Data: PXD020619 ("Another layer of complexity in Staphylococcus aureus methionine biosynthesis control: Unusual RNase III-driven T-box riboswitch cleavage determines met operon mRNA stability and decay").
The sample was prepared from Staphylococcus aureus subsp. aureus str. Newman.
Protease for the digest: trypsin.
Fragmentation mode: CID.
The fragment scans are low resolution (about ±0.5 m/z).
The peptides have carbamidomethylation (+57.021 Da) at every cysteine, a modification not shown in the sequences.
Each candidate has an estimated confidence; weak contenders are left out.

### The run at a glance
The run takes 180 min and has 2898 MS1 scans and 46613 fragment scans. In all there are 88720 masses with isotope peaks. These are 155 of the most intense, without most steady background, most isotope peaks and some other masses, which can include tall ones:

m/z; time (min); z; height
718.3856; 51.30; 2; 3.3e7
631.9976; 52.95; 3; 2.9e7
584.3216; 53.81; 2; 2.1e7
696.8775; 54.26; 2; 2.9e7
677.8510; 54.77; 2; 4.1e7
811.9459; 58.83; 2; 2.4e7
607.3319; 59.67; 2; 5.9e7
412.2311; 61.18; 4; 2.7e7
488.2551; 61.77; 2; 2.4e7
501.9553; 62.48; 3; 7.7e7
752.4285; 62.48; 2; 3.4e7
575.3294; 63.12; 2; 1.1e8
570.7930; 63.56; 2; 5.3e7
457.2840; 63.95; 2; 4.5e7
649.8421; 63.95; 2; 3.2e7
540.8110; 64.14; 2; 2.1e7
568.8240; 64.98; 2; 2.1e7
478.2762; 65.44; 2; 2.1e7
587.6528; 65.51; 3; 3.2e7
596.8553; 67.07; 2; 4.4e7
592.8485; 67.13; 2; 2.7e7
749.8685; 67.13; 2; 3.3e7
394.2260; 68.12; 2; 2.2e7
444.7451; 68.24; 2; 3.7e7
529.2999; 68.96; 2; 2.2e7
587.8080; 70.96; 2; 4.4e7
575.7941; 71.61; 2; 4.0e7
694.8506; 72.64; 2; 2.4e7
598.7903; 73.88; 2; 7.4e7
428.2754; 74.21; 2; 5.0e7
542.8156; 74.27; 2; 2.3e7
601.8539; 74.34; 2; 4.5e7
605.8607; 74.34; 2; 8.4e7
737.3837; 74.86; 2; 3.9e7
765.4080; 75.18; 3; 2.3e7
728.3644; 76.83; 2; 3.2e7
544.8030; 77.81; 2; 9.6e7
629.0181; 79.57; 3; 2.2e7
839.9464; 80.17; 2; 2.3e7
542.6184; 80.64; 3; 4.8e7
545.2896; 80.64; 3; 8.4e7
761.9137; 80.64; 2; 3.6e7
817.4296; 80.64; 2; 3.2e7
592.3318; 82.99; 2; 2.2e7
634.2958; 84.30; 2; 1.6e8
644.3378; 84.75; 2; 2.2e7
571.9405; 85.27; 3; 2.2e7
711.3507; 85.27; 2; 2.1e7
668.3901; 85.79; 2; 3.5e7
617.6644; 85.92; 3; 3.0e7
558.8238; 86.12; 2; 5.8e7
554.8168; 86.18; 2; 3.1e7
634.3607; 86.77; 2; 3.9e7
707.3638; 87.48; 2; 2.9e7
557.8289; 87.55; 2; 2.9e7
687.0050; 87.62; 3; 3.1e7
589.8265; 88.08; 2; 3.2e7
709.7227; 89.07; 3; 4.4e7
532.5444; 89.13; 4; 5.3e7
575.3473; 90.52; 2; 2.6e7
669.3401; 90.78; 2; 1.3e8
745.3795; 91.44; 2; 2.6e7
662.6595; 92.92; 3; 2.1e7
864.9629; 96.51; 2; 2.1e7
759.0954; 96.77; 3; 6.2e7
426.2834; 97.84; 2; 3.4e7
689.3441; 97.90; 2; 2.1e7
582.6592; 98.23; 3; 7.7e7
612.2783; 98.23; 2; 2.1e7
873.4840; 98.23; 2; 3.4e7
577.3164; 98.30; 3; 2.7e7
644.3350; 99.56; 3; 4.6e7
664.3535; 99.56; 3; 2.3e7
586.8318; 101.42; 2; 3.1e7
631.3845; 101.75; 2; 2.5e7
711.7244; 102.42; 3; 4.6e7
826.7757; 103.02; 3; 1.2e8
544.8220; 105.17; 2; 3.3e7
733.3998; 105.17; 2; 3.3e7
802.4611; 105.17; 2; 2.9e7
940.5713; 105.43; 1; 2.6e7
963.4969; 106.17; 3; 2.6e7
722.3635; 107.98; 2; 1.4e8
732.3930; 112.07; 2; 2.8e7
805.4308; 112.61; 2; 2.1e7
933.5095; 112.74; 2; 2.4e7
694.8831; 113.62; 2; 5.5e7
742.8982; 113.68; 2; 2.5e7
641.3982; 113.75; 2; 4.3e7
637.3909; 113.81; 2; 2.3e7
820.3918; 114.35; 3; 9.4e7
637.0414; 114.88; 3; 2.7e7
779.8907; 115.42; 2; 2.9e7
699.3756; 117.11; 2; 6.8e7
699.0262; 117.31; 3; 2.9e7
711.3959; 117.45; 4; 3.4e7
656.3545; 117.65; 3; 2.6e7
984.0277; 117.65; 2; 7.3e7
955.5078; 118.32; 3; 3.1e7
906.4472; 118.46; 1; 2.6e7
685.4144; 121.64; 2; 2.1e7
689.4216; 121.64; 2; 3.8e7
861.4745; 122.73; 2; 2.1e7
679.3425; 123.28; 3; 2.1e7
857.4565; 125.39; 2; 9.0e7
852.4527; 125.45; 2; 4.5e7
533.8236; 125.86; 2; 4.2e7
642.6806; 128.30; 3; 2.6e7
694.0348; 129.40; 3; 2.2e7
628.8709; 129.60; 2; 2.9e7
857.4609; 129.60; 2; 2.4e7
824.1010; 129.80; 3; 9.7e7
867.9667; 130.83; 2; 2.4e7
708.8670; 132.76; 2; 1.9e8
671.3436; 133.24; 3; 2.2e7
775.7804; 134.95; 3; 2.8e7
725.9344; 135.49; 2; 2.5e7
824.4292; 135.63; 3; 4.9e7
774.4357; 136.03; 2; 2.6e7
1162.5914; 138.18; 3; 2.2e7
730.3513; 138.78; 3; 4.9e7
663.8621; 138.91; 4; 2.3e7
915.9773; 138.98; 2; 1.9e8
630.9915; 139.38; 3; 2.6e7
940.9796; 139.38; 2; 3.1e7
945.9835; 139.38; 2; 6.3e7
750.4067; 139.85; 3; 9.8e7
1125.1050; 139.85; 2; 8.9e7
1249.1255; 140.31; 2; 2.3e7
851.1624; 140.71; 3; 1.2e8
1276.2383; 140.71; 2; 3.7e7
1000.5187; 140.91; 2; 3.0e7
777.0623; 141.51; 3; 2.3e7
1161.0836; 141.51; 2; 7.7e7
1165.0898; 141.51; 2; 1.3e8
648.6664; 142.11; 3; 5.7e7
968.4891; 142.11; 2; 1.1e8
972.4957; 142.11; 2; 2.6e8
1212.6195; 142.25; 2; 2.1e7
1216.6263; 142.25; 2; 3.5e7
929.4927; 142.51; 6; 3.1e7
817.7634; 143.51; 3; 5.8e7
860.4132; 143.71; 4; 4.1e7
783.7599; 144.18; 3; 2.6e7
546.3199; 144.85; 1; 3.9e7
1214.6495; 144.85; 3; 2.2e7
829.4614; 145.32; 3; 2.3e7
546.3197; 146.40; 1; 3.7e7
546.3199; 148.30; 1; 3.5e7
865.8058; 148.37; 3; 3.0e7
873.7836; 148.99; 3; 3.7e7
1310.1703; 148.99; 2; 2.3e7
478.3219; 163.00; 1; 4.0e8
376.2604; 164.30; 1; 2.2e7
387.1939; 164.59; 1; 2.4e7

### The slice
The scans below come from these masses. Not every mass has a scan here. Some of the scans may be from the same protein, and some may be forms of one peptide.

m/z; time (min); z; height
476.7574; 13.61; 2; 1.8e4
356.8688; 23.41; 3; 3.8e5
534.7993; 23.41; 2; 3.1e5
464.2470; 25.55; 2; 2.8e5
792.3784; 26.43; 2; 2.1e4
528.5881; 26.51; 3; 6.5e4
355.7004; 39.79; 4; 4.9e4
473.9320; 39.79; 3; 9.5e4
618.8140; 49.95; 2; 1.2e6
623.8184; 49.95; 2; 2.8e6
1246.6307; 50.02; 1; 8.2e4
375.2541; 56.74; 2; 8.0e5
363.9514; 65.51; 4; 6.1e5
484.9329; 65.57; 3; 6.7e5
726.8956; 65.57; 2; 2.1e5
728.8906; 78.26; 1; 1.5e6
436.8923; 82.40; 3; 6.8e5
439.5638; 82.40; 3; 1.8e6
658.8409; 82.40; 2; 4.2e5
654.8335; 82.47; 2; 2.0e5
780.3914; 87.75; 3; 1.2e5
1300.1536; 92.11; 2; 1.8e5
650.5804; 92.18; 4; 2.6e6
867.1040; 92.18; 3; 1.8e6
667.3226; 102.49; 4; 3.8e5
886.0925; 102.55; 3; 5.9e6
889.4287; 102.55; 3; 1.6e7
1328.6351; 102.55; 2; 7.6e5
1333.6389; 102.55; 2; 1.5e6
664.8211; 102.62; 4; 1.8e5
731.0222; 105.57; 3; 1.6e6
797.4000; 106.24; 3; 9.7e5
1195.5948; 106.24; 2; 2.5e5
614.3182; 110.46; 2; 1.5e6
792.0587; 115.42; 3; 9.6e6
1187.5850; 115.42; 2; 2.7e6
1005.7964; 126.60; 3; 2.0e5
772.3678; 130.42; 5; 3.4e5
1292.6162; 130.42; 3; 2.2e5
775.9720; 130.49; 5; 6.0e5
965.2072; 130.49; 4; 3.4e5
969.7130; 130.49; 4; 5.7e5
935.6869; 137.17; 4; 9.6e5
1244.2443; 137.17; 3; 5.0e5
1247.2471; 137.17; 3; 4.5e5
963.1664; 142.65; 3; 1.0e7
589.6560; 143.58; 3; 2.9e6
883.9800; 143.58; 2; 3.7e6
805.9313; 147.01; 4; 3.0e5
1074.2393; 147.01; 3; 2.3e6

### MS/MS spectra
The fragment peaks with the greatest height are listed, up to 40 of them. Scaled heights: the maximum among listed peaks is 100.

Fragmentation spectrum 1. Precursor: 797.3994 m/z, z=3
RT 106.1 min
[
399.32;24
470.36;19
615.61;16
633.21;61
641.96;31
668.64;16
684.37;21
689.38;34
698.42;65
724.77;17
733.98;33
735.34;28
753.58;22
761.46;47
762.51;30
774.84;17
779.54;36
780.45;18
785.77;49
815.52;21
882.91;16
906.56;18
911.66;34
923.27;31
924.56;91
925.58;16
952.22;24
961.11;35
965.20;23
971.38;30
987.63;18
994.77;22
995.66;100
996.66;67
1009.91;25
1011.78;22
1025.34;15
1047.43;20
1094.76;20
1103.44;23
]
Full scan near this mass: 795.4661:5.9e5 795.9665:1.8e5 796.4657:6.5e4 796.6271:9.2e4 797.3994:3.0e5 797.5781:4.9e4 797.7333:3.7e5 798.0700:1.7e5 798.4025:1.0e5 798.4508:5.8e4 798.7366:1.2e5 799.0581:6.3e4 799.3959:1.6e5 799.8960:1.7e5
Peak identities:
* 399.32 = y(3)
* 470.36 = y(4)
* 761.46 = y(6)
* 924.56 = y(7)
* 995.66 = y(8)
* 923.27 = y(15)^2+
* 1009.91 = y(17)^2+
* 641.96 = b(11)^2+
* 698.42 = b(12)^2+
* 733.98 = b(13)^2+
* 815.52 = b(14)^2+
* 961.11 = b(16)^2+
* 1047.43 = b(18)^2+
* 1103.44 = b(19)^2+
* 906.56 = y(7)-18
* 689.38 = b(12)-18^2+
* 952.22 = b(16)-18^2+
* 987.63 = b(17)-18^2+
* 1094.76 = b(19)-18^2+
* 762.51 = y(6) iso1
* 925.58 = y(7) iso1
Candidate peptides:
#1 EELSSDK[+8.0142]LEENIAYQYATIR[+10.0083] (99%)

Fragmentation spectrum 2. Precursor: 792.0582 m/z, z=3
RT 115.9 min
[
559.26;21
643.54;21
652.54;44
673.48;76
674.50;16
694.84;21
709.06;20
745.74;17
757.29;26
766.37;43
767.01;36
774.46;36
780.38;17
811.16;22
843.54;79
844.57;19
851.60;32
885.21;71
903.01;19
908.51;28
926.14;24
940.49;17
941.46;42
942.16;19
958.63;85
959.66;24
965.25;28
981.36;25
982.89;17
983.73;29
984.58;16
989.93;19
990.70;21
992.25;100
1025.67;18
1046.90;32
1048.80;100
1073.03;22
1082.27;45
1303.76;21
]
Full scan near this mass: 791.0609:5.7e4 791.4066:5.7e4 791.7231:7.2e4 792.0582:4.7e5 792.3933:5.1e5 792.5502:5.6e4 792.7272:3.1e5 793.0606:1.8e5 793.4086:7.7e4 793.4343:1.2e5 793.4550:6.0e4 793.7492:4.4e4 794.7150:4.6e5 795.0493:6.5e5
Peak identities:
* 559.26 = y(5)
* 673.48 = y(6)
* 843.54 = y(8)
* 958.63 = y(9)
* 694.84 = y(13)^2+
* 885.21 = y(16)^2+
* 941.46 = y(17)^2+
* 992.25 = y(18)^2+
* 1048.80 = y(19)^2+
* 1303.76 = b(11)
* 652.54 = b(11)^2+
* 709.06 = b(12)^2+
* 766.37 = b(13)^2+
* 851.60 = b(15)^2+
* 908.51 = b(16)^2+
* 989.93 = b(17)^2+
* 1046.90 = b(18)^2+
* 1082.27 = b(19)^2+
* 940.49 = y(9)-18
* 643.54 = b(11)-18^2+
* 1073.03 = b(19)-18^2+
* 674.50 = y(6) iso1
* 844.57 = y(8) iso1
* 959.66 = y(9) iso1
Candidate peptides:
#1 YDITIEK[+8.0142]DSDDLDGLNYLAGK[+8.0142] (99%)

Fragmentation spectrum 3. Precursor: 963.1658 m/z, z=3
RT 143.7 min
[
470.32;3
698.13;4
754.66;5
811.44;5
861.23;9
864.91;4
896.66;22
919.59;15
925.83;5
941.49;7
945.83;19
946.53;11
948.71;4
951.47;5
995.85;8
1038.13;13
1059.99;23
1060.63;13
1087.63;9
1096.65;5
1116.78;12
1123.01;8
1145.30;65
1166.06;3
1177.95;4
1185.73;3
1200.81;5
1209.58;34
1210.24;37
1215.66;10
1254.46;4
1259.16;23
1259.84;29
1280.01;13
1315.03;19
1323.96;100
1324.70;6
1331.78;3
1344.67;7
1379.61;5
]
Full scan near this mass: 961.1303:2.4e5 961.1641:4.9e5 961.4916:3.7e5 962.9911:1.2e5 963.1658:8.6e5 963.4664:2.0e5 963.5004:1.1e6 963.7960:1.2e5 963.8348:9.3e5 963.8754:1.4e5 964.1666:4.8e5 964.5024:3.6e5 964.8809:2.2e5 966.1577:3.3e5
Peak identities: none
Candidate peptides: none found

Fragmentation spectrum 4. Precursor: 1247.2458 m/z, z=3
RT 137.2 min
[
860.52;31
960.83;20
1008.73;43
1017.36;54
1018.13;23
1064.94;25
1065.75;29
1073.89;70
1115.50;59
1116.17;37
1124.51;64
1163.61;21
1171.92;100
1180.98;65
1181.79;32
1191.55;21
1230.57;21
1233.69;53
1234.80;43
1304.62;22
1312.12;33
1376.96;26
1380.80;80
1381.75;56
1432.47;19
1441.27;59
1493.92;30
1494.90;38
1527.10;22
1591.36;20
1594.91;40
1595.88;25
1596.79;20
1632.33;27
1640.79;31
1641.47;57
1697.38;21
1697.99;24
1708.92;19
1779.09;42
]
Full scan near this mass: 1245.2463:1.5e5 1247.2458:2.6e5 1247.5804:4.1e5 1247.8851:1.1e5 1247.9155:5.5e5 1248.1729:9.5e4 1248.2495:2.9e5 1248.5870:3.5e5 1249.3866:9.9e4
Peak identities:
* 860.52 = y(7)
* 1233.69 = y(10)
* 1380.80 = y(11)
* 1493.92 = y(12)
* 1594.91 = y(13)
* 1191.55 = b(10)
* 1304.62 = b(11)
* 960.83 = b(16)^2+
* 1017.36 = b(17)^2+
* 1073.89 = b(18)^2+
* 1180.98 = b(20)^2+
* 1163.61 = a(10)
* 1064.94 = b(18)-18^2+ or b(18)-17^2+
* 1234.80 = y(10) iso1
* 1381.75 = y(11) iso1
* 1595.88 = y(13) iso1
Candidate peptides:
#1 TEHNHDSQLEINNEEELLTLFDEEGNEVLYR[+10.0083] (90%)

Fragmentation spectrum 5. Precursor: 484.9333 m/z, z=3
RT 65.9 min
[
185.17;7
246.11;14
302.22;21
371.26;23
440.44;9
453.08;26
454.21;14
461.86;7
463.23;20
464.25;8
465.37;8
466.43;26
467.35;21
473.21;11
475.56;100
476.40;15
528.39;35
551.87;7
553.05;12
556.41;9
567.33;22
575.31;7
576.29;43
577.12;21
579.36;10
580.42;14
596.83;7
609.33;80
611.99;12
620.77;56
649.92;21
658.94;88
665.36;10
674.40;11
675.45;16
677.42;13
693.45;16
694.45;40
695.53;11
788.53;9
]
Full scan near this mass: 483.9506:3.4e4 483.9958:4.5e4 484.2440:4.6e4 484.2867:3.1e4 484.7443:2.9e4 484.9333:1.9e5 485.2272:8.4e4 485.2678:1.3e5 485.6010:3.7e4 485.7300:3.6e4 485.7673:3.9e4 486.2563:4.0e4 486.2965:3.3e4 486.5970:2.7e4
Peak identities:
* 302.22 = y(2)
* 528.39 = y(4)
* 665.36 = y(5)
* 553.05 = y(8)^2+
* 609.33 = y(9)^2+
* 658.94 = y(10)^2+
* 788.53 = b(6)
* 463.23 = b(7)^2+
* 576.29 = b(9)^2+
* 567.33 = b(9)-18^2+
* 649.92 = b(10)^2+ or y(10)-18^2+
Candidate peptides:
#1 K[+8.0142]VLEFYHPEFK[+8.0142] (99%)

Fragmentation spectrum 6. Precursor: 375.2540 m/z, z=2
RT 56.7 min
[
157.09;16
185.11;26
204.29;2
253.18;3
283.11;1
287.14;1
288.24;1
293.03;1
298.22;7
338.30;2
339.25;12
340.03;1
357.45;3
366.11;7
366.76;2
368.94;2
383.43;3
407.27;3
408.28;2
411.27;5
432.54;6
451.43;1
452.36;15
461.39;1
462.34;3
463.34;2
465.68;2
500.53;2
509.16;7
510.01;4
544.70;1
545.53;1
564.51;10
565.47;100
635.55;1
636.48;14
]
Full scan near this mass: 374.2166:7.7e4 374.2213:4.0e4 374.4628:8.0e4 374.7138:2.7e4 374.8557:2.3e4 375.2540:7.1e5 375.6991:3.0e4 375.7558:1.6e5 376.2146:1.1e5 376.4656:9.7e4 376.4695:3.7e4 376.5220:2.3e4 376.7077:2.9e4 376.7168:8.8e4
Peak identities: none
Candidate peptides: unknown

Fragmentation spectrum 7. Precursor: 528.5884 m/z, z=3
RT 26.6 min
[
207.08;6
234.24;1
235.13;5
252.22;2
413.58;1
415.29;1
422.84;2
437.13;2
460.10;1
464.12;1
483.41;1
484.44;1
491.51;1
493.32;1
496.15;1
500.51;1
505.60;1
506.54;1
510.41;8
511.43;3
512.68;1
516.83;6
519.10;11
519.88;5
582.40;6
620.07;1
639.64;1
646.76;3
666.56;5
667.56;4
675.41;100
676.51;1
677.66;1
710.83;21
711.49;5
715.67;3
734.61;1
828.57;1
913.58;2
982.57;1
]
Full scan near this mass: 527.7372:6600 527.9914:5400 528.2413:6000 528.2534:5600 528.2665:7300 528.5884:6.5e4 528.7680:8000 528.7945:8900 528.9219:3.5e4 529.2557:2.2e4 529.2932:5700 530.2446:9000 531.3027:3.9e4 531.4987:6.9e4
Peak identities:
* 711.49 = y(6)
* 646.76 = y(11)^2+
* 675.41 = y(12)^2+
* 710.83 = y(13)^2+
* 235.13 = b(2)
* 715.67 = b(13)^2+
* 666.56 = y(12)-18^2+
Candidate peptides:
#1 YAGENK[+8.0142]SDEANIEK[+8.0142] (99%)

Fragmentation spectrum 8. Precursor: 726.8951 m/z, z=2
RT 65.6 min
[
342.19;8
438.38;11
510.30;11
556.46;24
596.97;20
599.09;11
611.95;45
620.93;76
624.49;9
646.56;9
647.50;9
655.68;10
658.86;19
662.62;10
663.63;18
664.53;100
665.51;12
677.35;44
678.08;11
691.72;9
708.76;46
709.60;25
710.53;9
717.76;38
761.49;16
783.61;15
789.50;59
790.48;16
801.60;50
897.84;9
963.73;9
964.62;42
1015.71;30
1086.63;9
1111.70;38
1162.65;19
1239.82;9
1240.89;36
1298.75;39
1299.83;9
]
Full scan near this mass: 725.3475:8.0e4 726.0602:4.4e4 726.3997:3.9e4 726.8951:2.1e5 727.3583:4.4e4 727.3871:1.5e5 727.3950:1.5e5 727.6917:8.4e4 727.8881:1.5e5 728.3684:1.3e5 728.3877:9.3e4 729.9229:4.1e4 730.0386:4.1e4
Peak identities:
* 438.38 = y(3)
* 664.53 = y(5)
* 801.60 = y(6)
* 964.62 = y(7)
* 1111.70 = y(8)
* 556.46 = y(8)^2+
* 1240.89 = y(9)
* 620.93 = y(9)^2+
* 677.35 = y(10)^2+
* 342.19 = b(3)
* 789.50 = b(6)
* 1015.71 = b(8)
* 1162.65 = b(9)
* 1298.75 = b(10)
* 646.56 = y(5)-18
* 783.61 = y(6)-18
* 761.49 = a(6)
* 717.76 = precursor-18^2+
* 665.51 = y(5) iso1
* 790.48 = b(6) iso1
* 1299.83 = b(10) iso1
Candidate peptides:
#1 VLEFYHPEFK[+8.0142]K[+8.0142] (99%)

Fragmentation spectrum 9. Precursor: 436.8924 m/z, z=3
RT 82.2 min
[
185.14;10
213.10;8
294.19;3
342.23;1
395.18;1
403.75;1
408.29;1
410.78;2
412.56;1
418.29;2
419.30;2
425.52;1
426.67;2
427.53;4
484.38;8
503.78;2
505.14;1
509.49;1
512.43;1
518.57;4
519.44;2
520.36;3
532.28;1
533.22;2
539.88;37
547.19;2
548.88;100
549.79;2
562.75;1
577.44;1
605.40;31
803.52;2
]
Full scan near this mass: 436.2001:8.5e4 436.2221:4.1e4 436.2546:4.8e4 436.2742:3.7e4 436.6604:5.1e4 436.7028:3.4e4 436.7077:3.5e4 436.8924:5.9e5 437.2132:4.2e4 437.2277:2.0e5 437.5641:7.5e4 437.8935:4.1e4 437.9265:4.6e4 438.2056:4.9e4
Against scan 8, the neutral mass is about 144.12 Da lighter. Moved by the same mass, divided by the ion's charge: that scan's y(3) to 294.19 (y(2) here), y(5) to 520.36 (y(4) here), y(8)^2+ to 484.38 (y(7)^2+ here), y(9)^2+ to 548.88 (y(8)^2+ here), y(10)^2+ to 605.40 (y(9)^2+ here).
Peak identities:
* 294.19 = y(2)
* 520.36 = y(4)
* 484.38 = y(7)^2+
* 548.88 = y(8)^2+
* 605.40 = y(9)^2+
* 213.10 = b(2)
* 803.52 = y(6)-17
* 539.88 = y(8)-18^2+
* 185.14 = a(2)
Candidate peptides:
#1 VLEFYHPEFK (99%)

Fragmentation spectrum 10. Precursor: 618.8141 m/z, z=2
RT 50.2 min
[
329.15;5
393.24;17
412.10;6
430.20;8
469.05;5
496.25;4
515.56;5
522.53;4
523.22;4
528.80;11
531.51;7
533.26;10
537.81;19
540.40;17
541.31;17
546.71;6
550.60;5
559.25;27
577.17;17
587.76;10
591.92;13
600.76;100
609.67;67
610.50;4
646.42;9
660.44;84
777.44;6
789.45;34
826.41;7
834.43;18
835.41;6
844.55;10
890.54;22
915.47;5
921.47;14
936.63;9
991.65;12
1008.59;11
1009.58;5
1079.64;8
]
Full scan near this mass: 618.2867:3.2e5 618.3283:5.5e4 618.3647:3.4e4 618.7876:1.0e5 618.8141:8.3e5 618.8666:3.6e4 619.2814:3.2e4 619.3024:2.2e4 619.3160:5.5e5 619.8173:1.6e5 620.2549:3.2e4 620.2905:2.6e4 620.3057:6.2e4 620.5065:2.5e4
Peak identities:
* 393.24 = y(3)
* 660.44 = y(6)
* 789.45 = y(7)
* 890.54 = y(8)
* 991.65 = y(9)
* 496.25 = y(9)^2+
* 577.17 = b(6)
* 844.55 = b(9)
* 915.47 = b(10)
* 537.81 = y(10)-18^2+
* 329.15 = b(4)-18
* 430.20 = b(5)-18
* 559.25 = b(6)-18
* 826.41 = b(9)-18
* 609.67 = precursor-18^2+
Candidate peptides:
#1 SGTTTEPAVAFR (99%)

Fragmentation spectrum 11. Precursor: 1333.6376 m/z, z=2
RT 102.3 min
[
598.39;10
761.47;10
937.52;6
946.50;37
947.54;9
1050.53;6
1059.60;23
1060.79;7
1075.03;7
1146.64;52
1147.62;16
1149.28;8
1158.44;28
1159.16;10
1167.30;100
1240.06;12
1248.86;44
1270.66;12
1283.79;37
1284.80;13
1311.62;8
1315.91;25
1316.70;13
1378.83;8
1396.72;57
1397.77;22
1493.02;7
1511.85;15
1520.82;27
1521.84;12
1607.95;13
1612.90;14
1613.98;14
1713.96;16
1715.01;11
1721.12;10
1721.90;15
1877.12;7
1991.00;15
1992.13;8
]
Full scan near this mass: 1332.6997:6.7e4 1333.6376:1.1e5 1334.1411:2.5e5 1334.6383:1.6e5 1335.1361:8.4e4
Peak identities:
* 598.39 = y(5)
* 761.47 = y(6)
* 946.50 = y(8)
* 1059.60 = y(9)
* 1146.64 = y(10)
* 1283.79 = y(11)
* 1396.72 = y(12)
* 1511.85 = y(13)
* 1612.90 = y(14)
* 1713.96 = y(15)
* 1877.12 = y(16)
* 1991.00 = y(17)
* 1075.03 = y(19)^2+
* 1167.30 = y(21)^2+
* 1248.86 = y(22)^2+
* 1270.66 = b(12)
* 1520.82 = b(14)
* 1607.95 = b(15)
* 1378.83 = y(12)-18
* 947.54 = y(8) iso1
* 1060.79 = y(9) iso1
* 1147.62 = y(10) iso1
* 1284.80 = y(11) iso1
* 1397.77 = y(12) iso1
* 1521.84 = b(14) iso1
* 1613.98 = y(14) iso1
* 1715.01 = y(15) iso1
* 1992.13 = y(17) iso1
Candidate peptides:
#1 GIYPSSANYTTDLHSLGQYVQEGR[+10.0083] (99%)

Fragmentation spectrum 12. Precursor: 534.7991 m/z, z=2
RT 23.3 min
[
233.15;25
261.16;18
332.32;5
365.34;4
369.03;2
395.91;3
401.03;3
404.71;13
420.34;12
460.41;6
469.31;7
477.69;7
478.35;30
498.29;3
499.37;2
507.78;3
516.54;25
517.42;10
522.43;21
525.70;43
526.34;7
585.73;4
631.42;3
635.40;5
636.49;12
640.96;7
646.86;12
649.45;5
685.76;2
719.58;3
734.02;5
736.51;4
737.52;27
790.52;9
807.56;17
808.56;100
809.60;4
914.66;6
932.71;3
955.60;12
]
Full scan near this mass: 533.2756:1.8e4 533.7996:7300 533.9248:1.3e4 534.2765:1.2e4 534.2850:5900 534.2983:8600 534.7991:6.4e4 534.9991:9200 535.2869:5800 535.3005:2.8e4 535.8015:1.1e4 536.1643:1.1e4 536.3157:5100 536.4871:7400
Peak identities:
* 420.34 = y(3)
* 636.49 = y(5)
* 737.52 = y(6)
* 808.56 = y(7)
* 404.71 = y(7)^2+
* 955.60 = y(8)
* 478.35 = y(8)^2+
* 261.16 = b(2)
* 332.32 = b(3)
* 649.45 = b(6)
* 914.66 = b(8)
* 719.58 = y(6)-18
* 790.52 = y(7)-18
* 631.42 = b(6)-18
* 233.15 = a(2)
* 525.70 = precursor-18^2+
* 809.60 = y(7) iso1
Candidate peptides:
#1 IFATTDK[+8.0142]EK[+8.0142] (99%)

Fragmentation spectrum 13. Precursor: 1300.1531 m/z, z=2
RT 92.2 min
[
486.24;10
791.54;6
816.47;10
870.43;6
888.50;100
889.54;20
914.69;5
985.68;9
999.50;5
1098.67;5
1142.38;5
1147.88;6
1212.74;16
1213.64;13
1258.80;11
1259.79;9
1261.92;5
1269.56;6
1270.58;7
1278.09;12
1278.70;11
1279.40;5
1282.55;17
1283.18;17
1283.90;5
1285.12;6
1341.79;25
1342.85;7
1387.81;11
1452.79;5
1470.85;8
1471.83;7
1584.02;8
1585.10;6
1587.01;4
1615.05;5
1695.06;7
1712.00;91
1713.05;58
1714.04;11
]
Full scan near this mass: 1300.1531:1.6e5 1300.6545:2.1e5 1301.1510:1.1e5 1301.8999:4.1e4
Peak identities:
* 914.69 = y(7)
* 985.68 = y(8)
* 1098.67 = y(9)
* 1212.74 = y(10)
* 1341.79 = y(11)
* 1470.85 = y(12)
* 1584.02 = y(13)
* 1712.00 = y(14)
* 486.24 = b(4)
* 888.50 = b(8)
* 1258.80 = b(11)
* 1387.81 = b(12)
* 1615.05 = b(14)
* 1452.79 = y(12)-18
* 1695.06 = y(14)-17
* 870.43 = b(8)-18
* 999.50 = b(9)-17
* 1587.01 = a(14)
* 889.54 = b(8) iso1
* 1213.64 = y(10) iso1
* 1259.79 = b(11) iso1
* 1342.85 = y(11) iso1
* 1471.83 = y(12) iso1
* 1585.10 = y(13) iso1
* 1713.05 = y(14) iso1
Candidate peptides:
#1 AREELSSDKLEENIAYQYATIR (90%)

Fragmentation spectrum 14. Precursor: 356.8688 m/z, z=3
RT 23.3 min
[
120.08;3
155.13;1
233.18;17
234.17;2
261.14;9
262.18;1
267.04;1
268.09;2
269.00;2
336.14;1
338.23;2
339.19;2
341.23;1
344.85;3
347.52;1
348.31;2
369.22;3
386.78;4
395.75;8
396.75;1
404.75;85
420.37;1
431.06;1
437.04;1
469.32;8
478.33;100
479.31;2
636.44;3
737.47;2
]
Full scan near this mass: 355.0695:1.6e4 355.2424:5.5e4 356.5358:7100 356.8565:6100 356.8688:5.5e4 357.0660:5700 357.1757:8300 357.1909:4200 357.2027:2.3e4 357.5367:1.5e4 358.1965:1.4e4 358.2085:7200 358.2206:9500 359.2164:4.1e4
The same neutral mass as scan 12, in a different charge state and at about the same time. Recurring here: scan 12's b(2), y(5), y(6), y(7)^2+ and y(8)^2+.
Peak identities:
* 636.44 = y(5)
* 737.47 = y(6)
* 369.22 = y(6)^2+
* 404.75 = y(7)^2+
* 478.33 = y(8)^2+
* 261.14 = b(2)
* 395.75 = y(7)-18^2+
* 469.32 = y(8)-18^2+
* 233.18 = a(2)
* 120.08 = imm. F
Candidate peptides:
#1 IFATTDK[+8.0142]EK[+8.0142] (99%)

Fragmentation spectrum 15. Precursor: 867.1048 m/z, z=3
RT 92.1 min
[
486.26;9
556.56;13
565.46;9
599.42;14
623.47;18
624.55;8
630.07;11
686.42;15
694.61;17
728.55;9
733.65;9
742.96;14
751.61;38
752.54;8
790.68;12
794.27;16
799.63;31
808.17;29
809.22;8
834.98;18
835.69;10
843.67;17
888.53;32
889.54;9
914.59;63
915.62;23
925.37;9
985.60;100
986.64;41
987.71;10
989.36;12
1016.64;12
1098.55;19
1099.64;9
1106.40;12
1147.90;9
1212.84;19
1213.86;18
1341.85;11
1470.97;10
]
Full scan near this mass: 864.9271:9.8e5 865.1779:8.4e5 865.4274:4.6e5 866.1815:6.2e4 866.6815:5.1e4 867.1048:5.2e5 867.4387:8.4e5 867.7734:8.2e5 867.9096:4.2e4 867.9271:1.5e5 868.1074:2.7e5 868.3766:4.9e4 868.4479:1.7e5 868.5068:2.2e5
Same neutral mass as scan 13, at another charge and at about the same time. Recurring here: scan 13's b(4), b(8), y(7), y(8), y(10), y(11) and y(12).
Peak identities:
* 623.47 = y(5)
* 914.59 = y(7)
* 985.60 = y(8)
* 1212.84 = y(10)
* 1341.85 = y(11)
* 1470.97 = y(12)
* 486.26 = b(4)
* 599.42 = b(5)
* 686.42 = b(6)
* 888.53 = b(8)
* 1016.64 = b(9)
* 630.07 = b(11)^2+
* 694.61 = b(12)^2+
* 808.17 = b(14)^2+
* 925.37 = b(16)^2+
* 989.36 = b(17)^2+
* 1106.40 = b(19)^2+
* 1147.90 = b(20)-18^2+
* 751.61 = y(6) or b(13)^2+
* 843.67 = b(15)^2+ or y(21)^3+
* 624.55 = y(5) iso1
* 889.54 = b(8) iso1
* 915.62 = y(7) iso1
* 986.64 = y(8) iso1
Candidate peptides:
#1 AREELSSDKLEENIAYQYATIR (99%)

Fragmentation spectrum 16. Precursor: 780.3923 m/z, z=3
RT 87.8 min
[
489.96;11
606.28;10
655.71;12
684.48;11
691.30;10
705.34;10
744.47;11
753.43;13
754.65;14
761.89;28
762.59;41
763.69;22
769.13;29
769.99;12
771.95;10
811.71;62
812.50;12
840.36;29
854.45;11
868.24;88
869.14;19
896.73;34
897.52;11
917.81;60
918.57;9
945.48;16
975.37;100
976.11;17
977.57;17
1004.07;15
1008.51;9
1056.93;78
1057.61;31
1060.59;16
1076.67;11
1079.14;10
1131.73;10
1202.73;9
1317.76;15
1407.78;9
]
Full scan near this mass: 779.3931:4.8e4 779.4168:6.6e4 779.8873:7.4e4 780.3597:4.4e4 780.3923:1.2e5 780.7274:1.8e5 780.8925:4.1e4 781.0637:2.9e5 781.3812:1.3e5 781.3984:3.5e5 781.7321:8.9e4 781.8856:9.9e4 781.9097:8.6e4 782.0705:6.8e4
Peak identities: none
Candidate peptides: no confident match

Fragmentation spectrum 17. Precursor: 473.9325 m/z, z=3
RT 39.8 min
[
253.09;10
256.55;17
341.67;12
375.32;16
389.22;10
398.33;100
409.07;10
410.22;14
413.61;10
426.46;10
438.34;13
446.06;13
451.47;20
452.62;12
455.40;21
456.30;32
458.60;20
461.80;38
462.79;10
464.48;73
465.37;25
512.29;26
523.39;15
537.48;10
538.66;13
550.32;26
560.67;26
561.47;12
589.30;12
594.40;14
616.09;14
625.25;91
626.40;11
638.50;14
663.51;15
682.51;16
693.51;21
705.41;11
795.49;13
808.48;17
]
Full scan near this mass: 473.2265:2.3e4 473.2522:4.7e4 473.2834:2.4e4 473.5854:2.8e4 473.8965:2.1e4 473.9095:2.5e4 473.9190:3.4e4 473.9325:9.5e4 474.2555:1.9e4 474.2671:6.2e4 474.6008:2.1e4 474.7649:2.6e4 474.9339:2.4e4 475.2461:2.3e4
Peak identities:
* 375.32 = y(3)
* 512.29 = y(4)
* 682.51 = y(6)
* 341.67 = y(6)^2+
* 523.39 = b(9)^2+
* 398.33 = y(7)^2+ or b(7)^2+
* 625.25 = y(5) or b(5)
* 795.49 = y(7) or b(7)
Candidate peptides:
#1 RQPQDIGIHSIR (99%)

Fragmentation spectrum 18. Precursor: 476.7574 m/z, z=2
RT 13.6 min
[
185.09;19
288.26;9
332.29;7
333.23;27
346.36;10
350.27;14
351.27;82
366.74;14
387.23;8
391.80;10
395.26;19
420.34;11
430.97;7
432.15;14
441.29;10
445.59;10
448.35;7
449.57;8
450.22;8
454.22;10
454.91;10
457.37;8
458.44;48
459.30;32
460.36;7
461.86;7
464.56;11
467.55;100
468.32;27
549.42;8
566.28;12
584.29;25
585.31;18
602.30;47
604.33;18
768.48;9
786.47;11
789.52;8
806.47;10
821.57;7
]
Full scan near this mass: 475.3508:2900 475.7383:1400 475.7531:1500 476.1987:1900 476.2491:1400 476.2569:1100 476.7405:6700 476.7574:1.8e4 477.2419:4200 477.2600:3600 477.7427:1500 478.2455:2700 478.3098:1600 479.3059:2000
Peak identities:
* 185.09 = y(1)
* 351.27 = y(2)
* 391.80 = y(6)^2+
* 420.34 = y(7)^2+
* 602.30 = b(6)
* 768.48 = b(7)
* 333.23 = y(2)-18
* 448.35 = y(3)-18
* 549.42 = y(4)-18
* 821.57 = y(7)-18
* 584.29 = b(6)-18
* 467.55 = precursor-18^2+
Candidate peptides:
#1 LGNTTDR[+10.0083]R[+10.0083] (80%)
#2 YGKEEAKK (10%)

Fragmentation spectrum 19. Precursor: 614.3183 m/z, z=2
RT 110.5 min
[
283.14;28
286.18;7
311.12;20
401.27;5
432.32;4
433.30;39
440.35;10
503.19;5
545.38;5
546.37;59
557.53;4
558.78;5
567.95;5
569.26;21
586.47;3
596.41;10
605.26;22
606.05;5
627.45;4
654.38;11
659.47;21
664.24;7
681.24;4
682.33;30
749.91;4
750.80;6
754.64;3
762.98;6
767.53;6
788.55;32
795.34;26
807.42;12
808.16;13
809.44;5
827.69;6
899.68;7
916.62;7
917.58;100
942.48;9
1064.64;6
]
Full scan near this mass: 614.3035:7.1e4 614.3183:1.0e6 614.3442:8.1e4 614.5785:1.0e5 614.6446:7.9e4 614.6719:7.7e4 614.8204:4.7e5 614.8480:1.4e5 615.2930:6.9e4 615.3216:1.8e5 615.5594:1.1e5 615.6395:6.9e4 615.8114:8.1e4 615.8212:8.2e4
Peak identities:
* 286.18 = y(2)
* 433.30 = y(3)
* 546.37 = y(4)
* 659.47 = y(5)
* 788.55 = y(6)
* 917.58 = y(7)
* 1064.64 = y(8)
* 311.12 = b(2)
* 440.35 = b(3)
* 569.26 = b(4)
* 682.33 = b(5)
* 795.34 = b(6)
* 942.48 = b(7)
* 664.24 = b(5)-18
* 283.14 = a(2)
* 654.38 = a(5)
* 767.53 = a(6)
* 605.26 = precursor-18^2+
Candidate peptides:
#1 YFEEIIFTR[+10.0083] (99%)

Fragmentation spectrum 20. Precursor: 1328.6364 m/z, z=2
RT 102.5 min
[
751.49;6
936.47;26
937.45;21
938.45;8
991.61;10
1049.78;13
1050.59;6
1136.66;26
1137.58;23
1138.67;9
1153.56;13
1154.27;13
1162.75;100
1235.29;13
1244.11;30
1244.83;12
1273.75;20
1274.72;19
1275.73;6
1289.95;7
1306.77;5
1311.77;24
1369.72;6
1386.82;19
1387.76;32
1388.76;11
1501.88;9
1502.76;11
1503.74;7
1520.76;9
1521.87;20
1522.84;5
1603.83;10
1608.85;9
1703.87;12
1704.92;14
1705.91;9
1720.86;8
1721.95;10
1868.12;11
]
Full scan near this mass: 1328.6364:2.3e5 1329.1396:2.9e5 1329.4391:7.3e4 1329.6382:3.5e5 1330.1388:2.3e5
Compared with scan 11, this peptide measures about 10.00 Da lighter. Shared peaks include that scan's b(14). Moved by the same mass: scan 11's y(6) to 751.49, y(9) to 1049.78, y(10) to 1136.66, y(11) to 1273.75, y(12) to 1386.82.
Peak identities:
* 751.49 = y(6)
* 1049.78 = y(9)
* 1136.66 = y(10)
* 1273.75 = y(11)
* 1386.82 = y(12)
* 1501.88 = y(13)
* 1520.76 = b(14)
* 1720.86 = b(16)
* 1369.72 = y(12)-17
* 1502.76 = b(14)-18
* 936.47 = b(9)-17 or y(8)
* 1703.87 = y(15) or b(16)-17
* 1050.59 = y(9) iso1
* 1274.72 = y(11) iso1
* 1721.95 = b(16) iso1
Candidate peptides:
#1 GIYPSSANYTTDLHSLGQYVQEGR (90%)

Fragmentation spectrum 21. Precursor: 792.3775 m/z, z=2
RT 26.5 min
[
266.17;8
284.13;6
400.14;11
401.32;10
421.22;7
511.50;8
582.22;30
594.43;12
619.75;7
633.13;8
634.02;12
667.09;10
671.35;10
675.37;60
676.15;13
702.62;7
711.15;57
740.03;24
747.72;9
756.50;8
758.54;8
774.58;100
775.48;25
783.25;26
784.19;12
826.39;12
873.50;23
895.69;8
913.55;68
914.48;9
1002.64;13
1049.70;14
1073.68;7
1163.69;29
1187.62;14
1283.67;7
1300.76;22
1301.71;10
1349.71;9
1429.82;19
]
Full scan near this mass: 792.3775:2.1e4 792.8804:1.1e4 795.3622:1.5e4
Peak identities:
* 284.13 = y(2)
* 511.50 = y(4)
* 826.39 = y(7)
* 913.55 = y(8)
* 1049.70 = y(9)
* 1163.69 = y(10)
* 1349.71 = y(12)
* 675.37 = y(12)^2+
* 711.15 = y(13)^2+
* 421.22 = b(4)
* 671.35 = b(6)
* 758.54 = b(7)
* 873.50 = b(8)
* 1002.64 = b(9)
* 1073.68 = b(10)
* 1187.62 = b(11)
* 594.43 = b(11)^2+
* 1300.76 = b(12)
* 1429.82 = b(13)
* 266.17 = y(2)-18
* 1283.67 = b(12)-17
* 582.22 = y(5) or y(10)^2+
* 783.25 = precursor-18^2+
* 914.48 = y(8) iso1
* 1301.71 = b(12) iso1
Candidate peptides:
#1 YAGENK[+8.0142]SDEANIEK[+8.0142] (99%)

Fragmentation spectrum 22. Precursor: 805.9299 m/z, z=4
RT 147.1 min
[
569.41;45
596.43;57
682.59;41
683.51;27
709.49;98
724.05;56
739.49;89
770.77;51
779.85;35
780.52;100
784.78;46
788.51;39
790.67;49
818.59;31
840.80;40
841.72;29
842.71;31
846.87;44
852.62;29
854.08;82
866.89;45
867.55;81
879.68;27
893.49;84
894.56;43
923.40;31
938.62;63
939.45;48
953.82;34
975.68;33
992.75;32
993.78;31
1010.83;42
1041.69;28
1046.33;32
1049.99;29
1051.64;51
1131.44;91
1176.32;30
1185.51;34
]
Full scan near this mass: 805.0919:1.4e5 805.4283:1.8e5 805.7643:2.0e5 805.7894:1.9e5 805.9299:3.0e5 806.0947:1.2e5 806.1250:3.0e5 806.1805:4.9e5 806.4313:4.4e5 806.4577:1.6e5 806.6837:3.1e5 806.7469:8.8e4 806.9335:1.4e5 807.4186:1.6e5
Peak identities:
* 569.41 = y(5)
* 682.59 = y(6)
* 739.49 = y(7)
* 852.62 = y(8)
* 923.40 = y(9)
* 1051.64 = y(10)
* 709.49 = b(12)^2+
* 1049.99 = b(19)^2+
* 1185.51 = b(22)^2+
* 879.68 = b(16)-18^2+
Candidate peptides:
#1 YDATWADLPTK[+8.0142]FEAGTPLIAQAIGLAEAIR[+10.0083] (90%)

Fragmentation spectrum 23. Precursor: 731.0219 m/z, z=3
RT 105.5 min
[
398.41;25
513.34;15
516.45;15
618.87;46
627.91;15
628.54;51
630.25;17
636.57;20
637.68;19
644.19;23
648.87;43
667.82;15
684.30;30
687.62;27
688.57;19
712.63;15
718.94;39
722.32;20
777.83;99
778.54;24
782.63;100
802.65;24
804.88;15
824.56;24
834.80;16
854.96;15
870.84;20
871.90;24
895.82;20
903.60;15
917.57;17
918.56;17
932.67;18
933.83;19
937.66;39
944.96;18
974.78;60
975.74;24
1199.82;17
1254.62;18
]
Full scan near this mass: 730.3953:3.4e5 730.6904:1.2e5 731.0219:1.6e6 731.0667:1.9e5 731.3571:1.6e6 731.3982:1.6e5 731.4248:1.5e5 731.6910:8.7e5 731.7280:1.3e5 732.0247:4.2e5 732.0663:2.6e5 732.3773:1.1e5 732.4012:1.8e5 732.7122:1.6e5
Peak identities:
* 398.41 = y(4)
* 513.34 = y(5)
* 628.54 = y(6)
* 824.56 = y(8)
* 937.66 = y(9)
* 1254.62 = b(11)
* 627.91 = b(11)^2+
* 684.30 = b(12)^2+
* 782.63 = b(14)^2+
* 618.87 = b(11)-18^2+
Candidate peptides:
#1 QLATNEGYETFIVPDDVGGR[+10.0083] (75%)

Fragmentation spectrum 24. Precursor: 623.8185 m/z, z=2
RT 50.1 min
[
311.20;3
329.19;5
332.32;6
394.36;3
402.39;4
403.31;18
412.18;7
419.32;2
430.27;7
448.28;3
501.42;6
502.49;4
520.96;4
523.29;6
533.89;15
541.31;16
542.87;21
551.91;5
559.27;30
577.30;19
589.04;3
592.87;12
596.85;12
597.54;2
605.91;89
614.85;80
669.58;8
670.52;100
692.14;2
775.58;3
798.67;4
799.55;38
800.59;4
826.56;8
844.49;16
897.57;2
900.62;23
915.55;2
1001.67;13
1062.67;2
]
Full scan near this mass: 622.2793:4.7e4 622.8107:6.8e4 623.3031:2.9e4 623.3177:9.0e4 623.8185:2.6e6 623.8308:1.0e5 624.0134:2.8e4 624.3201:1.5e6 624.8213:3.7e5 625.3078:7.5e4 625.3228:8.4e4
Compared with scan 10, this peptide measures about 10.01 Da heavier. The peaks in common include that scan's b(6), b(9) and b(10). Moved by the same mass: scan 10's y(3) to 403.31, y(6) to 670.52, y(7) to 799.55, y(8) to 900.62, y(9) to 1001.67.
Peak identities:
* 332.32 = y(2)
* 403.31 = y(3)
* 670.52 = y(6)
* 799.55 = y(7)
* 900.62 = y(8)
* 1001.67 = y(9)
* 501.42 = y(9)^2+
* 551.91 = y(10)^2+
* 448.28 = b(5)
* 577.30 = b(6)
* 844.49 = b(9)
* 915.55 = b(10)
* 1062.67 = b(11)
* 542.87 = y(10)-18^2+
* 329.19 = b(4)-18
* 430.27 = b(5)-18
* 559.27 = b(6)-18
* 826.56 = b(9)-18
* 897.57 = b(10)-18
* 614.85 = precursor-18^2+
* 800.59 = y(7) iso1
Candidate peptides:
#1 SGTTTEPAVAFR[+10.0083] (99%)

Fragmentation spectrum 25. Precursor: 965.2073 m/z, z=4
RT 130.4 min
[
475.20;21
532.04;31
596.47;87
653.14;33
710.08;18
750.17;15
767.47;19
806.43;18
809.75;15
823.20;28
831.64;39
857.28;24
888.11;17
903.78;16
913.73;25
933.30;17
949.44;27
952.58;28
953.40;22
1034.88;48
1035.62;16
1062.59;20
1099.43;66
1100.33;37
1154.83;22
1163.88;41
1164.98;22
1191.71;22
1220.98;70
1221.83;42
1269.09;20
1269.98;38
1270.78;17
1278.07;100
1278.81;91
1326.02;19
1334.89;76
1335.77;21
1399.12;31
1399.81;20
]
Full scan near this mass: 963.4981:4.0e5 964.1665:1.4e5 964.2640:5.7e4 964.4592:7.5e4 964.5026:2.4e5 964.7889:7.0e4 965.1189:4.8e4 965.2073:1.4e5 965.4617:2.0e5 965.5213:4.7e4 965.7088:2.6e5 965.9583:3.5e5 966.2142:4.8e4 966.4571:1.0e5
Peak identities:
* 806.43 = y(13)^2+
* 913.73 = y(15)^2+
* 1034.88 = y(17)^2+
* 1099.43 = y(18)^2+
* 1163.88 = y(19)^2+
* 1220.98 = y(20)^2+
* 1278.07 = y(21)^2+
* 1399.12 = y(23)^2+
* 949.44 = b(8)
* 475.20 = b(8)^2+
* 1062.59 = b(9)
* 532.04 = b(9)^2+
* 1191.71 = b(10)
* 596.47 = b(10)^2+
* 653.14 = b(11)^2+
* 710.08 = b(12)^2+
* 831.64 = b(14)^2+
* 750.17 = y(12)^2+ or b(19)^3+
Candidate peptides:
#1 TEHNHDSQLEINNEEELLTLFDEEGNEVLYRK (90%)

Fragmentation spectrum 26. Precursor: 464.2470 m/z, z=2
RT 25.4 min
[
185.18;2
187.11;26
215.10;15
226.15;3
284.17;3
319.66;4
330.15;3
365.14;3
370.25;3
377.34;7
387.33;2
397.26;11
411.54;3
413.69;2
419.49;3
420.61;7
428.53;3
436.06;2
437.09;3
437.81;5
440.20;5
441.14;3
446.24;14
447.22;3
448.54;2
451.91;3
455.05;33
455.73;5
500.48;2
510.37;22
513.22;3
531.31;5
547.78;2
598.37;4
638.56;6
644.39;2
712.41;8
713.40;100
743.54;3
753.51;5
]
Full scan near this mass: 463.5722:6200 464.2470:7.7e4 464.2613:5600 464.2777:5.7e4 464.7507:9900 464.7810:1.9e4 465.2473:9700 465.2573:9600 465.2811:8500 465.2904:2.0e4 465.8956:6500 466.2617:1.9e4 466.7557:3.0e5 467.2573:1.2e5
Peak identities:
* 370.25 = y(3)
* 598.37 = y(5)
* 713.40 = y(6)
* 215.10 = b(2)
* 330.15 = b(3)
* 187.11 = a(2)
* 455.05 = precursor-18^2+
Candidate peptides:
#1 TIDEVNTK[+8.0142] (98%)

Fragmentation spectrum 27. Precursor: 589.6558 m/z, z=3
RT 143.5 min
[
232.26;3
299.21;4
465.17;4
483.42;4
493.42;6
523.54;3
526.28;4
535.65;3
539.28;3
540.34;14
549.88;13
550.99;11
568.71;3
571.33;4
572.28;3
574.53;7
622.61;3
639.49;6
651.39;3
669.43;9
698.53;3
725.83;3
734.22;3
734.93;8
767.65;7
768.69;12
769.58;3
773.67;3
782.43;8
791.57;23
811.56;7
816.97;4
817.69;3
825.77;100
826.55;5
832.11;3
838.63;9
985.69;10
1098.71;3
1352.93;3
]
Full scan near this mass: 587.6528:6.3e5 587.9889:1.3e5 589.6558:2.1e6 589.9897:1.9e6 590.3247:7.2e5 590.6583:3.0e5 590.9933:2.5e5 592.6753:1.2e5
Peak identities:
* 232.26 = y(2)
* 483.42 = y(4)
* 540.34 = y(5)
* 669.43 = y(6)
* 782.43 = y(7)
* 734.93 = y(13)^2+
* 791.57 = y(14)^2+
* 299.21 = b(3)
* 526.28 = b(5)
* 639.49 = b(6)
* 767.65 = b(7)
* 838.63 = b(8)
* 985.69 = b(9)
* 493.42 = b(9)^2+
* 1098.71 = b(10)
* 549.88 = b(10)^2+
* 768.69 = b(14)^2+
* 825.77 = b(15)^2+
* 651.39 = y(6)-18
Candidate peptides:
#1 NAINLLQAFLEGDK[+8.0142]NV (99%)

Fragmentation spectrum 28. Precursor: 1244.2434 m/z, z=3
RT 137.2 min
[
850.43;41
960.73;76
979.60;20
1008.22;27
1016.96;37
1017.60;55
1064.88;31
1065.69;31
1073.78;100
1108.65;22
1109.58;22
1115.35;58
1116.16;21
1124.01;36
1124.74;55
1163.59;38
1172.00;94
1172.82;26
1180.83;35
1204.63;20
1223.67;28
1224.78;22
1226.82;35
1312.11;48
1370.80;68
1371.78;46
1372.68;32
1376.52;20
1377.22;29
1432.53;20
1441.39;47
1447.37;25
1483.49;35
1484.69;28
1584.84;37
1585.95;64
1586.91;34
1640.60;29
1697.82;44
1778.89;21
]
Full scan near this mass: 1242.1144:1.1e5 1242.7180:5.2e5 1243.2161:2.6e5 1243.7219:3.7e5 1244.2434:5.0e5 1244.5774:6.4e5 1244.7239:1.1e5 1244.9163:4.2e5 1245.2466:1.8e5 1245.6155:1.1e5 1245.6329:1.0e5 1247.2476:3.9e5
Peak identities:
* 850.43 = y(7)
* 979.60 = y(8)
* 1108.65 = y(9)
* 1223.67 = y(10)
* 1370.80 = y(11)
* 1483.49 = y(12)
* 1584.84 = y(13)
* 1697.82 = y(14)
* 960.73 = b(16)^2+
* 1016.96 = b(17)^2+
* 1073.78 = b(18)^2+
* 1124.01 = b(19)^2+
* 1180.83 = b(20)^2+
* 1376.52 = b(23)^2+
* 1640.60 = b(28)^2+
* 1008.22 = b(17)-18^2+
* 1224.78 = y(10) iso1
* 1371.78 = y(11) iso1
Candidate peptides:
#1 TEHNHDSQLEINNEEELLTLFDEEGNEVLYR selected as M+1 (30%)
#2 TEHNHDSQLEINN[+0.9840]EEELLTLFDEEGNEVLYR (15%)
#3 TEHN[+0.9840]HDSQLEINNEEELLTLFDEEGNEVLYR (15%)
#4 TEHNHDSQLEIN[+0.9840]NEEELLTLFDEEGNEVLYR (15%)

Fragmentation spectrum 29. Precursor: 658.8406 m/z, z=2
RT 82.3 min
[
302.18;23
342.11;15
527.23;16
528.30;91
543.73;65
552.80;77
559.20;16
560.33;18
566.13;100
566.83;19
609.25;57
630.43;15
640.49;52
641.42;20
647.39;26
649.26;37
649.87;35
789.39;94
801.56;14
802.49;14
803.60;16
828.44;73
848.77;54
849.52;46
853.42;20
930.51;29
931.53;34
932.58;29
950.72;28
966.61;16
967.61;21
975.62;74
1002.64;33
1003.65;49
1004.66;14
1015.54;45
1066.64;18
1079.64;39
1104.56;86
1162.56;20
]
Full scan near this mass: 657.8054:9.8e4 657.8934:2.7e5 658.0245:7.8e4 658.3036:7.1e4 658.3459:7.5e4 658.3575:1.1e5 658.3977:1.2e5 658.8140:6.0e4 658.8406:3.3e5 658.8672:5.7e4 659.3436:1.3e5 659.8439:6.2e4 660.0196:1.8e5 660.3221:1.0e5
Relative to scan 9, this peptide measures about 8.01 Da heavier. Shifted by that mass, divided by the ion's charge: that scan's y(2) to 302.18, y(4) to 528.30, y(8)^2+ to 552.80, y(9)^2+ to 609.25.
Peak identities:
* 302.18 = y(2)
* 528.30 = y(4)
* 828.44 = y(6)
* 975.62 = y(7)
* 1104.56 = y(8)
* 552.80 = y(8)^2+
* 609.25 = y(9)^2+
* 342.11 = b(3)
* 789.39 = b(6)
* 1015.54 = b(8)
* 1162.56 = b(9)
* 647.39 = y(5)-18
* 649.87 = precursor-18^2+
Candidate peptides:
#1 VLEFYHPEFK[+8.0142] (99%)

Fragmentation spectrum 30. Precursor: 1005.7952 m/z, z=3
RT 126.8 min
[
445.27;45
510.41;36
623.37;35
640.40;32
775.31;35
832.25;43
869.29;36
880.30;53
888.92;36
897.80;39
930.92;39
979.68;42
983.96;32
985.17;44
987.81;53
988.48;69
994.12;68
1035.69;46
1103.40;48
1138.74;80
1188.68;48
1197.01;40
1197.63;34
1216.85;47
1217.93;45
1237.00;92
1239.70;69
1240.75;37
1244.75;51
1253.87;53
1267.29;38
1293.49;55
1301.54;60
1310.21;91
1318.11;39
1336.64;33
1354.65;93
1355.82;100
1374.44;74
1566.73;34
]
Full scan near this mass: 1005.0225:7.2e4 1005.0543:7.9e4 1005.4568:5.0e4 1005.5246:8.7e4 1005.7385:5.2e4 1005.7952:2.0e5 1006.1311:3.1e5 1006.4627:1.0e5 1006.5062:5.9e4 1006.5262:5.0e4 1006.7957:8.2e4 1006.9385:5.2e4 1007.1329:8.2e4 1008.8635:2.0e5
Peak identities:
* 510.41 = y(4)
* 623.37 = y(5)
* 1138.74 = y(9)
* 1239.70 = y(10)
* 832.25 = b(12)^2+
* 888.92 = b(13)^2+
* 1197.01 = b(18)^2+
* 1253.87 = b(19)^2+
* 1310.21 = b(20)^2+
* 1374.44 = b(21)^2+
* 1240.75 = y(10) iso1
Candidate peptides:
#1 ENYFCDR[+10.0083]DYQDFLTNCQILIQNK[+8.0142] (90%)

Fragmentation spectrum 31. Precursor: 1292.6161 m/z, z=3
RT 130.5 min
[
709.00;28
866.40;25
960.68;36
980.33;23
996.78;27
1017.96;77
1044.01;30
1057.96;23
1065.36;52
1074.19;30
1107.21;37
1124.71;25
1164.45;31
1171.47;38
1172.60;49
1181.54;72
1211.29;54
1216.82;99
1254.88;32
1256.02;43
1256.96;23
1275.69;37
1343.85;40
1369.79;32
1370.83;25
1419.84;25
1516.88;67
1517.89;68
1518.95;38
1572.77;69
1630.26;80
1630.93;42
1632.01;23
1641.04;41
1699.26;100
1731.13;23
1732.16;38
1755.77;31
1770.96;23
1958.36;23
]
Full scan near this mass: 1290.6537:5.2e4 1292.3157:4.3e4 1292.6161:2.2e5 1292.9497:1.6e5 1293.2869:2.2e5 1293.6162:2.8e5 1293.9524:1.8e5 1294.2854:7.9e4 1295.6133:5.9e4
Compared with scan 4, this peptide measures about 136.11 Da heavier. The peaks in common include scan 4's b(16)^2+. Shifted by that mass: scan 4's y(7) to 996.78 (y(8) here), y(10) to 1369.79 (y(11) here), y(11) to 1516.88 (y(12) here), y(12) to 1630.26 (y(13) here), y(13) to 1731.13 (y(14) here).
Peak identities:
* 996.78 = y(8)
* 1254.88 = y(10)
* 1369.79 = y(11)
* 1516.88 = y(12)
* 1630.26 = y(13)
* 1731.13 = y(14)
* 866.40 = y(14)^2+
* 1044.01 = y(17)^2+
* 1172.60 = y(19)^2+
* 960.68 = b(16)^2+
* 1017.96 = b(26)^3+
* 1370.83 = y(11) iso1
Candidate peptides:
#1 TEHNHDSQLEINNEEELLTLFDEEGNEVLYR[+10.0083]K[+8.0142] (90%)

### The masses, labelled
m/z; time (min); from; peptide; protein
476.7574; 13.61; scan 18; LGNTTDR[+10.0083]R[+10.0083] (uncertain); SAV1152, if the peptide is right
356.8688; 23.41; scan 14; IFATTDK[+8.0142]EK[+8.0142]; pgi
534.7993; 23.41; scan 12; IFATTDK[+8.0142]EK[+8.0142]; pgi
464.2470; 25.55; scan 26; TIDEVNTK[+8.0142]; pgi
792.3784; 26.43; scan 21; YAGENK[+8.0142]SDEANIEK[+8.0142]; SAV1152
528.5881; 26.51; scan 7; YAGENK[+8.0142]SDEANIEK[+8.0142]; SAV1152
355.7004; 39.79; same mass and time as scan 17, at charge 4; RQPQDIGIHSIR; dapB
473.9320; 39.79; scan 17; RQPQDIGIHSIR; dapB
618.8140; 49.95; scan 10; SGTTTEPAVAFR; pgi
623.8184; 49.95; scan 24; SGTTTEPAVAFR[+10.0083]; pgi
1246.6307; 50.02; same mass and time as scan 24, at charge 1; SGTTTEPAVAFR[+10.0083]; pgi
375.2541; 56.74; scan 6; unknown; -
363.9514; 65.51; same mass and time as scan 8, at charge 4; VLEFYHPEFK[+8.0142]K[+8.0142]; NWMN_1516
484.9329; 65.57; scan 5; K[+8.0142]VLEFYHPEFK[+8.0142]; NWMN_1516
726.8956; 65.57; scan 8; VLEFYHPEFK[+8.0142]K[+8.0142]; NWMN_1516
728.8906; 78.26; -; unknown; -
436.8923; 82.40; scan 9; VLEFYHPEFK; NWMN_1516
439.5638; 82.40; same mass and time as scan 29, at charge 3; VLEFYHPEFK[+8.0142]; NWMN_1516
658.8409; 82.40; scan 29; VLEFYHPEFK[+8.0142]; NWMN_1516
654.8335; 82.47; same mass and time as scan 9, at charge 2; VLEFYHPEFK; NWMN_1516
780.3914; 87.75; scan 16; unknown; -
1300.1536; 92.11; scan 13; AREELSSDKLEENIAYQYATIR; pgi
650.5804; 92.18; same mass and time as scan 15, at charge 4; AREELSSDKLEENIAYQYATIR; pgi
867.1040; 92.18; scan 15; AREELSSDKLEENIAYQYATIR; pgi
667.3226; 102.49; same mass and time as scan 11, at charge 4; GIYPSSANYTTDLHSLGQYVQEGR[+10.0083]; pgi
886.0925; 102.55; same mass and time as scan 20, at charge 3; GIYPSSANYTTDLHSLGQYVQEGR; pgi
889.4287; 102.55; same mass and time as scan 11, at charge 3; GIYPSSANYTTDLHSLGQYVQEGR[+10.0083]; pgi
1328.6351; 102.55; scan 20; GIYPSSANYTTDLHSLGQYVQEGR; pgi
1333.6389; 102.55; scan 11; GIYPSSANYTTDLHSLGQYVQEGR[+10.0083]; pgi
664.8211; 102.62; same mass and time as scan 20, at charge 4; GIYPSSANYTTDLHSLGQYVQEGR; pgi
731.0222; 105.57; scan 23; QLATNEGYETFIVPDDVGGR[+10.0083] (uncertain); pgi, if the peptide is right
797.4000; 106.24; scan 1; EELSSDK[+8.0142]LEENIAYQYATIR[+10.0083]; pgi
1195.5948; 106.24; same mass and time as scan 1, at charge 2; EELSSDK[+8.0142]LEENIAYQYATIR[+10.0083]; pgi
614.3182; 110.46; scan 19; YFEEIIFTR[+10.0083]; csd
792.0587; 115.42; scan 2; YDITIEK[+8.0142]DSDDLDGLNYLAGK[+8.0142]; pgi
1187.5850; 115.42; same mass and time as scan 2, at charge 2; YDITIEK[+8.0142]DSDDLDGLNYLAGK[+8.0142]; pgi
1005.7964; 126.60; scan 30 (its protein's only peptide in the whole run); ENYFCDR[+10.0083]DYQDFLTNCQILIQNK[+8.0142]; Uncharacterized protein (A0A0H3K7P0) (rests on one peptide)
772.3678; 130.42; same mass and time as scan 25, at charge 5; TEHNHDSQLEINNEEELLTLFDEEGNEVLYRK; NWMN_1516
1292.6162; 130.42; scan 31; TEHNHDSQLEINNEEELLTLFDEEGNEVLYR[+10.0083]K[+8.0142]; NWMN_1516
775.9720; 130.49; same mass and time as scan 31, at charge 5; TEHNHDSQLEINNEEELLTLFDEEGNEVLYR[+10.0083]K[+8.0142]; NWMN_1516
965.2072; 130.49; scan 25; TEHNHDSQLEINNEEELLTLFDEEGNEVLYRK; NWMN_1516
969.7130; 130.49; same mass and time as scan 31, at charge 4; TEHNHDSQLEINNEEELLTLFDEEGNEVLYR[+10.0083]K[+8.0142]; NWMN_1516
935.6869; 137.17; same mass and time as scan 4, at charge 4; TEHNHDSQLEINNEEELLTLFDEEGNEVLYR[+10.0083]; NWMN_1516
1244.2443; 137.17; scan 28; TEHNHDSQLEINNEEELLTLFDEEGNEVLYR selected as M+1 (only a guess); NWMN_1516, if the peptide is right
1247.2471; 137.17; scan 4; TEHNHDSQLEINNEEELLTLFDEEGNEVLYR[+10.0083]; NWMN_1516
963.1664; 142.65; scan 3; unknown; -
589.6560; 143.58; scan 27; NAINLLQAFLEGDK[+8.0142]NV; a variant or close relative of SAV1152
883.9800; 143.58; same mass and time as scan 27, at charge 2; NAINLLQAFLEGDK[+8.0142]NV; a variant or close relative of SAV1152
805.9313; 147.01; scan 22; YDATWADLPTK[+8.0142]FEAGTPLIAQAIGLAEAIR[+10.0083]; csd
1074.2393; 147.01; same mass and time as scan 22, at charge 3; YDATWADLPTK[+8.0142]FEAGTPLIAQAIGLAEAIR[+10.0083]; csd

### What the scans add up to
- Scans 1, 2, 10, 11, 12, 13, 14, 15, 20, 24 and 26: 7 peptides of Glucose-6-phosphate isomerase (pgi, A6QFH3). These scans cover residues 140-151, 170-178, 231-252, 293-316 and 331-359 of its 443 residues. Scan 23 may belong here too.
- Scans 4, 5, 8, 9, 25, 29 and 31: 5 peptides of UPF0473 protein NWMN_1516 (NWMN_1516, A6QHF6). These scans cover residues 2-44 of its 102 residues. Scan 28 may belong here too.
- Scans 7, 21 and 27: 2 peptides of dITP/XTP pyrophosphatase (SAV1152, P64309) or of its close relatives. Scan 18 may belong here too.
- Scans 19 and 22: 2 peptides of Probable cysteine desulfurase (csd, P63518). These scans cover residues 87-95 and 265-294 of its 413 residues.